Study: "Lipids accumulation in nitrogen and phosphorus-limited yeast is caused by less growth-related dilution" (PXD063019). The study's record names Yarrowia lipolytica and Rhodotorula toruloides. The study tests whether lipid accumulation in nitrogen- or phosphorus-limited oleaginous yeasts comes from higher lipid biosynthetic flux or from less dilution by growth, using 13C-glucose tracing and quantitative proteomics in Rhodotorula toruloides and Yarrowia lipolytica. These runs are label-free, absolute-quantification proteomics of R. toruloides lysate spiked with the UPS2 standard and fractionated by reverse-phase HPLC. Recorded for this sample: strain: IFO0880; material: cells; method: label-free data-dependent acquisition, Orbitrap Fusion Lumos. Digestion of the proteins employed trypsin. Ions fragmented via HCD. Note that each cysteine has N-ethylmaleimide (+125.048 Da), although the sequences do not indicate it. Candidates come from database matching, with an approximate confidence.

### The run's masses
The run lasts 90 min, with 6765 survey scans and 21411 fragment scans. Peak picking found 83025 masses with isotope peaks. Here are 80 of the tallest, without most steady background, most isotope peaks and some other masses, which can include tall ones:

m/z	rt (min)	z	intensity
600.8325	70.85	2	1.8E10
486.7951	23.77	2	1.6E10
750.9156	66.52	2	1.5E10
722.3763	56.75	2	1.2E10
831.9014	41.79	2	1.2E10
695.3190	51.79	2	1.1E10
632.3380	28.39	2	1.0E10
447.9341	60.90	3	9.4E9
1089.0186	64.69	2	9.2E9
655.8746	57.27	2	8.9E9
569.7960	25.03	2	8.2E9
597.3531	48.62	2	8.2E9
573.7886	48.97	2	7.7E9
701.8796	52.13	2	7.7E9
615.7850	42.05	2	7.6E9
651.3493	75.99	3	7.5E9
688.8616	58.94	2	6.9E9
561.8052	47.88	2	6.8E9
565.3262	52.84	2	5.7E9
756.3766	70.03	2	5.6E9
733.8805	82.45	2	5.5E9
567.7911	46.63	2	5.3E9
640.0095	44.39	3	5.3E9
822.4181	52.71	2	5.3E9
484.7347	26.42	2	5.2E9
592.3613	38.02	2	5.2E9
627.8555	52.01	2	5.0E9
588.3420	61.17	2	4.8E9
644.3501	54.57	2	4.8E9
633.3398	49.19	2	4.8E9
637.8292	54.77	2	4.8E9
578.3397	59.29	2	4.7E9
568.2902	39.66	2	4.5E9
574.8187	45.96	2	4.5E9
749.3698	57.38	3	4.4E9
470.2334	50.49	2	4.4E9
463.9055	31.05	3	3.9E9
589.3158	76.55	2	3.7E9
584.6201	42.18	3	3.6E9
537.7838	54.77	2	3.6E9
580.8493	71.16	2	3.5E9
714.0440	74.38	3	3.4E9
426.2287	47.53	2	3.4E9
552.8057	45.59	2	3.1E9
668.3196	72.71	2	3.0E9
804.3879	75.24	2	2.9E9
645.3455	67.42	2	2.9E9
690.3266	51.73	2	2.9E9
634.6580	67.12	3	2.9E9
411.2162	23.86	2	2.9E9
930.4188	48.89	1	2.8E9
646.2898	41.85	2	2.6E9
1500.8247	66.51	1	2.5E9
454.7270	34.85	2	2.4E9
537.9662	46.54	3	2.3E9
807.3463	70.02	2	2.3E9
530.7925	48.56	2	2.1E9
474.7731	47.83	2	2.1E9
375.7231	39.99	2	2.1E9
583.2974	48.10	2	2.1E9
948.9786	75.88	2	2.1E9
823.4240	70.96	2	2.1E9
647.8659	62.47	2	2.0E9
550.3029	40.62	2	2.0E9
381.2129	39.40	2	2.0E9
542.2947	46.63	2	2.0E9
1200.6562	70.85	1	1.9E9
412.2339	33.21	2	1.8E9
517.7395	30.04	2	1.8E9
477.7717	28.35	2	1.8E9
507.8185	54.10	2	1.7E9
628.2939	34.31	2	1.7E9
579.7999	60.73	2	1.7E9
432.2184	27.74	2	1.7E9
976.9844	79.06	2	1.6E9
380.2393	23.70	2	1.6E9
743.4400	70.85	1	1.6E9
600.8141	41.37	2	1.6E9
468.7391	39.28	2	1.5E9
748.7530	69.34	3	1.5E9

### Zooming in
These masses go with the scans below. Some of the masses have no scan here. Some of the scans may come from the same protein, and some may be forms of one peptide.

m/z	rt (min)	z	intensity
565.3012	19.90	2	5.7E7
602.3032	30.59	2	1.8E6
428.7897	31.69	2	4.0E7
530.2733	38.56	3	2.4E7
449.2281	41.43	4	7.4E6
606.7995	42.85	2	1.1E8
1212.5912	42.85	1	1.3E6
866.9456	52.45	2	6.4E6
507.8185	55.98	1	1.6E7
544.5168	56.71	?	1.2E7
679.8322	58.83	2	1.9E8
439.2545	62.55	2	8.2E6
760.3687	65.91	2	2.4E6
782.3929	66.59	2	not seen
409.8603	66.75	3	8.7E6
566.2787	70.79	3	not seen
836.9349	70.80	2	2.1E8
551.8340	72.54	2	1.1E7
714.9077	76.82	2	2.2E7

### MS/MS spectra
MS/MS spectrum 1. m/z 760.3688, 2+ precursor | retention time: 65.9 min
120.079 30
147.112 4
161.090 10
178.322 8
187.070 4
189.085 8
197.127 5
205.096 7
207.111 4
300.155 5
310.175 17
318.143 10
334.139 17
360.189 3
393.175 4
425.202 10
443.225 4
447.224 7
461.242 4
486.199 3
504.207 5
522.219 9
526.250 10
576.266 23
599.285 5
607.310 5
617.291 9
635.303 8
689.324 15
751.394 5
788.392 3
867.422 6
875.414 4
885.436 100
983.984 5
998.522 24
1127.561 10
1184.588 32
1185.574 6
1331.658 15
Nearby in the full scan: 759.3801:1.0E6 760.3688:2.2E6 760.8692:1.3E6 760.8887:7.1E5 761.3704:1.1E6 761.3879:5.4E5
Ions assigned:
* 885.436 = y7
* 1184.588 = y10
* 120.079 = immonium F
* 998.522 = y8
* 576.266 = int PVYTD
* 334.139 = int FGE
* 310.175 = y2
* 1331.658 = y11
* 689.324 = y5
* 425.202 = y3
* 161.090 = a2
* 1127.561 = y9
* 318.143 = b3-H2O
* 526.250 = y4
* 522.219 = b5
* 617.291 = b6-H2O
* 189.085 = b2
* 635.303 = b6
* 447.224 = int FGEL
* 205.096 = int FG
* 867.422 = y7-H2O
* 197.127 = int PV
* 607.310 = a6
* 504.207 = b5-H2O
* 300.155 = int GEL
* 443.225 = y7^2
* 187.070 = int GE
* 147.112 = y1
* 393.175 = b4
* 461.242 = int PVYT
* 788.392 = y6
* 360.189 = int PVY
Interpretation: TSFGELPVYTDYK
ID confidence: confident, 99%
Not ruled out: -

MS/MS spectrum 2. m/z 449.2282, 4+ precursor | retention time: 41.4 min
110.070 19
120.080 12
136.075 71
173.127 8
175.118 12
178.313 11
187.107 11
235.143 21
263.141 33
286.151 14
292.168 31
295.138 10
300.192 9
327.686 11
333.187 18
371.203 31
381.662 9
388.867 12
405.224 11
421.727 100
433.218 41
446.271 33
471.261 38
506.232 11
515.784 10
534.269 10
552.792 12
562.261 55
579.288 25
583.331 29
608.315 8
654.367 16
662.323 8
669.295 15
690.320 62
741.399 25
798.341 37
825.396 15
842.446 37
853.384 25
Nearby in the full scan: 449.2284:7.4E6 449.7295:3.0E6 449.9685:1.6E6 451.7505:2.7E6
Ions assigned:
* 421.727 = y8^2
* 136.075 = immonium Y
* 690.320 = b5
* 562.261 = b4
* 433.218 = b3
* 471.261 = y9^2
* 842.446 = y8
* 263.141 = int YV
* 446.271 = y4
* 371.203 = y7^2
* 292.168 = y5^2
* 583.331 = y5
* 853.384 = b6
* 741.399 = y7
* 235.143 = int YV-CO
* 110.070 = immonium H
* 333.187 = y3
* 654.367 = y6
* 286.151 = b2
* 120.080 = immonium F
* 552.792 = y10^2
* 175.118 = y1
* 327.686 = y6^2
* 405.224 = a3
* 534.269 = a4
* 662.323 = a5
Interpretation: REFEQYVTSAHLASR
ID confidence: confident, 99%
Not ruled out: -

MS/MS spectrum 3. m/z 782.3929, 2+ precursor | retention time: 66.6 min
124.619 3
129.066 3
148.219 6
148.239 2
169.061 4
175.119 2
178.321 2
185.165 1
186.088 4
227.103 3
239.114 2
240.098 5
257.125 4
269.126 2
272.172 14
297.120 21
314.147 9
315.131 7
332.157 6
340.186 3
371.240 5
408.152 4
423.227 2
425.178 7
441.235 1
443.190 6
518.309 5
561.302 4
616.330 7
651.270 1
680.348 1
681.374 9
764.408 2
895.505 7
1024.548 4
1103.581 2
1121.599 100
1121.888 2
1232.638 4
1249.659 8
Ions assigned:
* 1121.599 = y9
* 297.120 = b3-H2O
* 272.172 = y2
* 314.147 = int GQQ
* 681.374 = y5
* 1249.659 = y10
* 895.505 = y7
* 616.330 = y10-H2O^2
* 315.131 = b3
* 425.178 = b4-H2O
* 443.190 = b4
* 518.309 = y4
* 371.240 = y3
* 561.302 = y9^2
* 1024.548 = y8
* 257.125 = int QQ
* 186.088 = int GQ
* 169.061 = b2-H2O
* 1232.638 = y10-NH3
* 227.103 = int PE
* 340.186 = int PEL
* 175.119 = y1
* 1103.581 = y9-H2O
* 764.408 = y6-H2O
* 651.270 = b6-H2O
* 441.235 = int PELT
Interpretation: EGQQPELTYFVPR
ID confidence: confident, 99%
Not ruled out: -

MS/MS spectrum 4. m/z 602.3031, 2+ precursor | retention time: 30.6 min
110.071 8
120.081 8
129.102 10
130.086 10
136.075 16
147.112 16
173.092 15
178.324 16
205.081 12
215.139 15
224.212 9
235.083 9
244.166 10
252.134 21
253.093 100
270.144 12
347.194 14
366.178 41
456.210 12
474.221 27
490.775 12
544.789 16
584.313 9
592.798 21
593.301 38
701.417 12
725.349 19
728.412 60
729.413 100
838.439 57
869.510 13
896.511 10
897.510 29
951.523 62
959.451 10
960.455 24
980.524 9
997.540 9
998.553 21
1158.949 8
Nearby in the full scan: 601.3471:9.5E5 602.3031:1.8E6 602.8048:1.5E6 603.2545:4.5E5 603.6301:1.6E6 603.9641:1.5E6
Ions assigned:
* 253.093 = b2
* 951.523 = y8
* 838.439 = y7
* 366.178 = b3
* 593.301 = b5
* 725.349 = y6
* 147.112 = y1
* 544.789 = y9^2
* 136.075 = immonium Y
* 347.194 = y3
* 456.210 = b8-NH3^2
* 129.102 = y1-H2O
* 130.086 = y1-NH3
* 235.083 = b2-H2O
* 110.071 = immonium H
Interpretation: DHILNTYAEK
ID confidence: confident, 99%
Not ruled out: -

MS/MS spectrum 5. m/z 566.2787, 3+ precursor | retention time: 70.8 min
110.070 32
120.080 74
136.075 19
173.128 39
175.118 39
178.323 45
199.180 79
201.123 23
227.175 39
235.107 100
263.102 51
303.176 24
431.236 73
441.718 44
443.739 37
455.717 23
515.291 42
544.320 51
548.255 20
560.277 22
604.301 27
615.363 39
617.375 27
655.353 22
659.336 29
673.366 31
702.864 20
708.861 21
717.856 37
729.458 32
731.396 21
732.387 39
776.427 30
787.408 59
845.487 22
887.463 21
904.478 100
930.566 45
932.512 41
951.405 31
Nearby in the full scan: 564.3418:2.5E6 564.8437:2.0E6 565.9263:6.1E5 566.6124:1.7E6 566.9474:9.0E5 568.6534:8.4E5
Ions assigned:
* 235.107 = a2
* 120.080 = immonium F
* 431.236 = y3
* 787.408 = b7
* 544.320 = y4
* 263.102 = b2
* 175.118 = y1
* 717.856 = y12^2
* 659.336 = y11-H2O^2
* 604.301 = y10^2
* 303.176 = y2
* 455.717 = y7^2
* 560.277 = precursor-H2O^3
* 708.861 = y12-H2O^2
Interpretation: DFVQSPLVNELQQR, carrying an aluminium ion in place of three protons (+23.958 Da) at an undetermined site
ID confidence: fairly confident, 90%
Not ruled out: -

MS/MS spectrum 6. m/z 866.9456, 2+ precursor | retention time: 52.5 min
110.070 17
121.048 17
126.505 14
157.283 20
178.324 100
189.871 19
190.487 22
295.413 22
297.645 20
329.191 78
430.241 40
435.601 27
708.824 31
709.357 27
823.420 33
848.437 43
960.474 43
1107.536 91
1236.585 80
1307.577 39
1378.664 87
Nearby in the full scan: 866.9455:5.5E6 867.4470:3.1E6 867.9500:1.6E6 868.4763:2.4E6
Ions assigned:
* 1107.536 = y10
* 1378.664 = y13
* 1236.585 = y11
* 329.191 = y3
* 960.474 = y9
* 430.241 = y4
Interpretation: ILQAAEFQSSEVTPGR
ID confidence: fairly confident, 90%
Not ruled out: -

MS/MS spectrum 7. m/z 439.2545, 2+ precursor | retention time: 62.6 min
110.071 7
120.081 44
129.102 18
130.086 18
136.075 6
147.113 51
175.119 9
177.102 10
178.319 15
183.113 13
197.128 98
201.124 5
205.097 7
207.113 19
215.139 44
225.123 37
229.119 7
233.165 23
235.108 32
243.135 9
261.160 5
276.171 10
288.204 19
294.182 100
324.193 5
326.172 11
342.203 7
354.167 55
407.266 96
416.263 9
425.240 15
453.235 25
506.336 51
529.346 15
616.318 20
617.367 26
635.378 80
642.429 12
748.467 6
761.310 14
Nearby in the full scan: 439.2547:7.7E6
Ions assigned:
* 294.182 = y2
* 407.266 = y3
* 635.378 = y5
* 354.167 = b3-H2O
* 506.336 = y4
* 147.113 = y1
* 215.139 = a2
* 120.081 = immonium F
* 225.123 = b2-H2O
* 617.367 = y5-H2O
* 453.235 = b4-H2O
* 233.165 = int LF-CO
* 130.086 = y1-NH3
* 129.102 = y1-H2O
* 276.171 = y2-H2O
* 243.135 = b2
* 229.119 = int EV
* 342.203 = int LEV
* 748.467 = y6
* 261.160 = int LF
* 324.193 = int LEV-H2O
* 201.124 = int EV-CO
Interpretation: ELEVLFK
ID confidence: confident, 98%
Not ruled out: -

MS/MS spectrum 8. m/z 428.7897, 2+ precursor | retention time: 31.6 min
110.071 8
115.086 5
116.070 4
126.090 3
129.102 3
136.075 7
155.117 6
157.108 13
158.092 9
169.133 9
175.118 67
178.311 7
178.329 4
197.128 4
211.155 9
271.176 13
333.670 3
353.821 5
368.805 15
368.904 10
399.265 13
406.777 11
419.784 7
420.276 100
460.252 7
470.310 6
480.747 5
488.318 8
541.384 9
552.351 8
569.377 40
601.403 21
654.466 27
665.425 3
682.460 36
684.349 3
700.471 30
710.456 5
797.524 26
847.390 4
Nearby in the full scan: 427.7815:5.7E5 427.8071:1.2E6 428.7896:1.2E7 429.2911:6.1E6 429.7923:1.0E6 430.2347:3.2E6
Ions assigned:
* 420.276 = precursor-NH3^2
* 175.118 = y1
* 569.377 = b5
* 682.460 = b6
* 700.471 = y6
* 654.466 = a6
* 601.403 = y5
* 157.108 = y1-H2O
* 271.176 = y2-NH3
* 541.384 = a5
* 158.092 = y1-NH3
* 488.318 = y4
* 552.351 = b5-NH3
* 419.784 = precursor-H2O^2
* 470.310 = b4
Interpretation: RVLTVIR
ID confidence: confident, 99%
Not ruled out: -

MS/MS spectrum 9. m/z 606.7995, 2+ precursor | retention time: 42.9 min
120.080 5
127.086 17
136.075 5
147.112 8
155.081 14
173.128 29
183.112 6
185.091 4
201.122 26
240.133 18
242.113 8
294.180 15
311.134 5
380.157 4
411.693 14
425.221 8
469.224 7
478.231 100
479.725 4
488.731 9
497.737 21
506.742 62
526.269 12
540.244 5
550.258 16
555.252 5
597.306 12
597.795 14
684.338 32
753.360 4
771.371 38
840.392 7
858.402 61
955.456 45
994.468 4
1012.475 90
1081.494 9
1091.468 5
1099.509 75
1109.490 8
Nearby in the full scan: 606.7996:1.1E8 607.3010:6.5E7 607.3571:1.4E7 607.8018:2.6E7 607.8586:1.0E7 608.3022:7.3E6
Ions assigned:
* 478.231 = y9^2
* 1012.475 = y10
* 1099.509 = y11
* 506.742 = y10^2
* 858.402 = y8
* 955.456 = y9
* 771.371 = y7
* 684.338 = y6
* 173.128 = a2
* 201.122 = b2
* 497.737 = y10-H2O^2
* 240.133 = b3-H2O
* 127.086 = int GP-CO
* 550.258 = y11^2
* 294.180 = y2
* 155.081 = int GP
* 597.795 = precursor-H2O^2
* 526.269 = y4
* 597.306 = y5
* 1081.494 = y11-H2O
* 147.112 = y1
* 425.221 = y3
* 242.113 = int SGP
* 840.392 = y8-H2O
* 469.224 = y9-H2O^2
* 183.112 = b2-H2O
* 120.080 = immonium F
* 994.468 = y10-H2O
* 185.091 = int PS
* 753.360 = y7-H2O
Interpretation: LSGPSSSATMFK
ID confidence: confident, 99%
Not ruled out: -

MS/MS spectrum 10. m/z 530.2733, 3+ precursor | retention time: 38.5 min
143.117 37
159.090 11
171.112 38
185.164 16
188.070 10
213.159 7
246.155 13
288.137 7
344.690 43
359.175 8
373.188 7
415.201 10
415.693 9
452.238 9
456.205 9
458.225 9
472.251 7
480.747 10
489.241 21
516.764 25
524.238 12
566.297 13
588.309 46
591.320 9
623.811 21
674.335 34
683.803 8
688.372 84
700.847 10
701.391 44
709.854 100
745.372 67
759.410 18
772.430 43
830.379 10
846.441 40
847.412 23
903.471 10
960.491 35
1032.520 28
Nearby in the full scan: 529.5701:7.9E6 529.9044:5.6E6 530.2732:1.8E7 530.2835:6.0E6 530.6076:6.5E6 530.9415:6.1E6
Ions assigned:
* 709.854 = y14^2
* 688.372 = y7
* 745.372 = y15^2
* 344.690 = y7^2
* 846.441 = y9
* 171.112 = b2
* 143.117 = a2
* 674.335 = y13^2
* 1032.520 = y10
* 516.764 = y10^2
* 623.811 = y12^2
* 759.410 = y8
* 566.297 = y11^2
* 159.090 = immonium W
* 700.847 = y14-H2O^2
* 591.320 = y6
* 458.225 = b5
* 373.188 = int VWS
Interpretation: VAATDVWSAPGSSGRK
ID confidence: confident, 99%
Not ruled out: -

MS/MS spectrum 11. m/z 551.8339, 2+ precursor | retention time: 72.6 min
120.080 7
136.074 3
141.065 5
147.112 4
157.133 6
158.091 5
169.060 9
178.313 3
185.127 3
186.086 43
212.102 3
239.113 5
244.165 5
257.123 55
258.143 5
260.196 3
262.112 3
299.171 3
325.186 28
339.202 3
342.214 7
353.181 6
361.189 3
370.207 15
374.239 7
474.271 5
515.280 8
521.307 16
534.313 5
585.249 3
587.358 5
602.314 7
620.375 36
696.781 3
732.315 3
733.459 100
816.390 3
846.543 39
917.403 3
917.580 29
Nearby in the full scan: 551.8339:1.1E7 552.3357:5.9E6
Ions assigned:
* 733.459 = y6
* 257.123 = b3
* 186.086 = b2
* 846.543 = y7
* 620.375 = y5
* 917.580 = y8
* 521.307 = y4
* 370.207 = b4
* 169.060 = b2-NH3
* 374.239 = y3
* 342.214 = a4
* 120.080 = immonium F
* 353.181 = b4-NH3
* 157.133 = int AI-CO
* 239.113 = b3-H2O
* 474.271 = int IVFN
* 158.091 = a2
* 147.112 = y1
* 299.171 = int NAI
* 361.189 = int VFN
* 260.196 = y2
* 185.127 = int AI
Interpretation: ANAIIVFNLK
ID confidence: confident, 99%
Not ruled out: -

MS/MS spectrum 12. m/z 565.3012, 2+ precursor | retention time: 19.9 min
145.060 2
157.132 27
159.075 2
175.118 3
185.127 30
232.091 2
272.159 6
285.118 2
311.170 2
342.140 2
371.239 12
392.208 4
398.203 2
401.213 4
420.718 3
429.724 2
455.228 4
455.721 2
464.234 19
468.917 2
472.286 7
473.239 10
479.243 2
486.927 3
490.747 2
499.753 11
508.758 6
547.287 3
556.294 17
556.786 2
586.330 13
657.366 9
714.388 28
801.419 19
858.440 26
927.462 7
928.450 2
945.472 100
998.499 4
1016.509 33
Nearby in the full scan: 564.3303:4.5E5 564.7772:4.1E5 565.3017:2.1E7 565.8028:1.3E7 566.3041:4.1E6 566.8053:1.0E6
Ions assigned:
* 945.472 = y10
* 1016.509 = y11
* 185.127 = b2
* 714.388 = y7
* 157.132 = a2
* 858.440 = y9
* 801.419 = y8
* 464.234 = y10-H2O^2
* 556.294 = precursor-H2O^2
* 586.330 = y5
* 371.239 = y3
* 499.753 = y11-H2O^2
* 473.239 = b6
* 657.366 = y6
* 927.462 = y10-H2O
* 472.286 = y4
* 272.159 = b3
* 508.758 = y11^2
* 392.208 = y8-H2O^2
* 455.228 = b6-H2O
* 401.213 = y8^2
* 998.499 = y11-H2O
* 175.118 = y1
* 420.718 = y9-H2O^2
* 398.203 = b5-H2O
* 145.060 = int SG
* 556.786 = precursor-NH3^2
* 232.091 = int SGS
* 928.450 = y10-NH3
* 429.724 = y9^2
* 311.170 = b4-H2O
* 159.075 = int AS
Interpretation: IASGSGANTPVR
ID confidence: confident, 99%
Not ruled out: -

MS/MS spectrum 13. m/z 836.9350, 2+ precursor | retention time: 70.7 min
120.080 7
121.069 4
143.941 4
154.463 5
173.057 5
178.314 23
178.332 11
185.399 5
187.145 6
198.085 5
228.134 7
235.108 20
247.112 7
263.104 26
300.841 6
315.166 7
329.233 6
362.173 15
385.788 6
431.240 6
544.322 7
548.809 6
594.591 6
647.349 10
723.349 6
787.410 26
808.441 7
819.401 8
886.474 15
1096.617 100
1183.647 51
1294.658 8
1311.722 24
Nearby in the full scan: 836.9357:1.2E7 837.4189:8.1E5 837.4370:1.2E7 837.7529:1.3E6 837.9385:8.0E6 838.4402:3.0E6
Against scan 5, the neutral mass is about 23.96 Da lighter. Shared peaks include scan 5's b2, b7, y3 and y4.
Ions assigned:
* 1096.617 = y9
* 1183.647 = y10
* 263.104 = b2
* 787.410 = b7
* 1311.722 = y11
* 235.108 = a2
* 886.474 = b8
* 362.173 = b3
* 647.349 = y11-H2O^2
* 120.080 = immonium F
* 544.322 = y4
* 228.134 = int VQ
* 315.166 = int VQS
* 548.809 = y9^2
* 431.240 = y3
Interpretation: DFVQSPLVNELQQR
ID confidence: confident, 99%
Not ruled out: -

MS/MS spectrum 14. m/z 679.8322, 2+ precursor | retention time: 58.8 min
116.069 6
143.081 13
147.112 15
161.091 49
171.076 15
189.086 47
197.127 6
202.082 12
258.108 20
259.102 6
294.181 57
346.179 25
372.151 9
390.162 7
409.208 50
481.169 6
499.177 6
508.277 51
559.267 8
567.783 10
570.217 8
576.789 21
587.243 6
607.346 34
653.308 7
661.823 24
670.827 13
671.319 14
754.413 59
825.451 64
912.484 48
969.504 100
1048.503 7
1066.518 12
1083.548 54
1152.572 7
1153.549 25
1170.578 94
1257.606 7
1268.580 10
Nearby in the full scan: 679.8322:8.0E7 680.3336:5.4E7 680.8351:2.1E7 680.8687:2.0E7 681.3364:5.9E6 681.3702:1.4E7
Ions assigned:
* 969.504 = y9
* 1170.578 = y11
* 825.451 = y7
* 754.413 = y6
* 294.181 = y2
* 1083.548 = y10
* 508.277 = y4
* 409.208 = y3
* 161.091 = a2
* 912.484 = y8
* 189.086 = b2
* 607.346 = y5
* 1153.549 = y11-NH3
* 576.789 = y11-H2O^2
* 258.108 = b3-H2O
* 171.076 = b2-H2O
* 147.112 = y1
* 671.319 = precursor-NH3^2
* 670.827 = precursor-H2O^2
* 202.082 = int SN
* 1066.518 = y10-NH3
* 372.151 = b4-H2O
* 1152.572 = y11-H2O
* 1257.606 = y12
* 390.162 = b4
* 259.102 = int SNG
* 587.243 = b7-H2O
Interpretation: TSSNGSAFVVDFK
ID confidence: confident, 99%
Not ruled out: -

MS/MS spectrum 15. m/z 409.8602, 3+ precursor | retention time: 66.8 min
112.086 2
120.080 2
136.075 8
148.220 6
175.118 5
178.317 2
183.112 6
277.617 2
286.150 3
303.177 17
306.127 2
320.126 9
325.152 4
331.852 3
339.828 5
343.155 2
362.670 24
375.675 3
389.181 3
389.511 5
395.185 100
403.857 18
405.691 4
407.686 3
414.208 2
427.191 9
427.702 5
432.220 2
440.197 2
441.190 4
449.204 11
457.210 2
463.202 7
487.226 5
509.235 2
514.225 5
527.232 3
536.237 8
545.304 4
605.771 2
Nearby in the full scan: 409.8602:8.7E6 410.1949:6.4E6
Ions assigned: no ion series assigned
Interpretation: none found

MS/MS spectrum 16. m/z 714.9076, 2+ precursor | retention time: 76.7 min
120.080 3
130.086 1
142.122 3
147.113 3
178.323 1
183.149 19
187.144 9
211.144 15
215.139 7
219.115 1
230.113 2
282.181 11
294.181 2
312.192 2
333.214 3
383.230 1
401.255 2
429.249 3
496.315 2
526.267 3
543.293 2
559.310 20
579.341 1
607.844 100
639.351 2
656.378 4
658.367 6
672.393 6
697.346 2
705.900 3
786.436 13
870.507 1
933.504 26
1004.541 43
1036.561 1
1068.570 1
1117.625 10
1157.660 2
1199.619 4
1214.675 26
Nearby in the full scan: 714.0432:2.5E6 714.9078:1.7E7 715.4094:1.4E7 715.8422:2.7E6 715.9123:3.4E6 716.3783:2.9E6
Ions assigned:
* 607.844 = y11^2
* 1004.541 = y9
* 1214.675 = y11
* 933.504 = y8
* 559.310 = y5
* 183.149 = int PL-CO
* 211.144 = int PL
* 786.436 = y7
* 282.181 = int PLA
* 1117.625 = y10
* 187.144 = a2
* 215.139 = b2
* 658.367 = y12^2
* 672.393 = y6
* 656.378 = int PLAFNL
* 705.900 = precursor-H2O^2
* 147.113 = y1
* 333.214 = y3
* 120.080 = immonium F
* 429.249 = int PLAF
* 294.181 = b3-H2O
* 496.315 = b5
* 312.192 = b3
* 543.293 = int PLAFN
* 870.507 = b8
* 383.230 = int TPLA
* 130.086 = y1-NH3
* 219.115 = int AF
Interpretation: ITPLAFNLPESVK
ID confidence: confident, 99%
Not ruled out: -

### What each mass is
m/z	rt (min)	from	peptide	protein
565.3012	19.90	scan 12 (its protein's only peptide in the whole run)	IASGSGANTPVR	FGENESH: predicted gene_3.546 protein (A0A0K3C905) (rests on one peptide)
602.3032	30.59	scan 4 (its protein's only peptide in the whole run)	DHILNTYAEK	EF-hand domain-containing protein (A0A0K3CA19) (rests on one peptide)
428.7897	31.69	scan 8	RVLTVIR	Large ribosomal subunit protein mL49 (A0A0K3CAB0)
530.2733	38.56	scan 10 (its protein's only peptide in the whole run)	VAATDVWSAPGSSGRK	Cysteine-rich PDZ-binding protein (A0A061BJB9) (rests on one peptide)
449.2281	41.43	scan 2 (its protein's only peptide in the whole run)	REFEQYVTSAHLASR	Cdk-related kinase 1 (A0A511K942) (rests on one peptide)
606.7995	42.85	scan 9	LSGPSSSATMFK	Nucleolar GTP-binding protein 2 (A0A0K3CET4)
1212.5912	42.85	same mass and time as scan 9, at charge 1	LSGPSSSATMFK	Nucleolar GTP-binding protein 2 (A0A0K3CET4)
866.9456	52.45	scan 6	ILQAAEFQSSEVTPGR	Nucleolar GTP-binding protein 2 (A0A0K3CET4)
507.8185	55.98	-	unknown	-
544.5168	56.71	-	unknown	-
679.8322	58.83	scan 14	TSSNGSAFVVDFK	Short-chain dehydrogenase/reductase SDR family protein (A0A0K3CCB9)
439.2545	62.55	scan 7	ELEVLFK	Nucleolar GTP-binding protein 2 (A0A0K3CET4)
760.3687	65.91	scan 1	TSFGELPVYTDYK	Large ribosomal subunit protein mL49 (A0A0K3CAB0)
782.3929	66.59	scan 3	EGQQPELTYFVPR	Large ribosomal subunit protein mL49 (A0A0K3CAB0)
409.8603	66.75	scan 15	unknown	-
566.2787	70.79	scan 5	DFVQSPLVNELQQR, carrying an aluminium ion in place of three protons (+23.958 Da) at an undetermined site	Nucleolar GTP-binding protein 2 (A0A0K3CET4)
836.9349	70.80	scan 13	DFVQSPLVNELQQR	Nucleolar GTP-binding protein 2 (A0A0K3CET4)
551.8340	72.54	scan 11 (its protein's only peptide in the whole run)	ANAIIVFNLK	SCP2 (rests on one peptide)
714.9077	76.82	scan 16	ITPLAFNLPESVK	Nucleolar GTP-binding protein 2 (A0A0K3CET4)

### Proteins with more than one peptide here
- Scans 1, 3 and 8: 3 peptides of Large ribosomal subunit protein mL49 (FGENESH: predicted gene_5.100, A0A0K3CAB0). These scans cover residues 70-95 and 100-106 of its 156 residues.
- Scans 5, 6, 7, 9, 13 and 16: 5 peptides of Nucleolar GTP-binding protein 2 (FGENESH: predicted gene_5.436, A0A0K3CET4). These scans cover residues 175-190, 620-631, 877-890, 1028-1034 and 1174-1186 of its 1427 residues.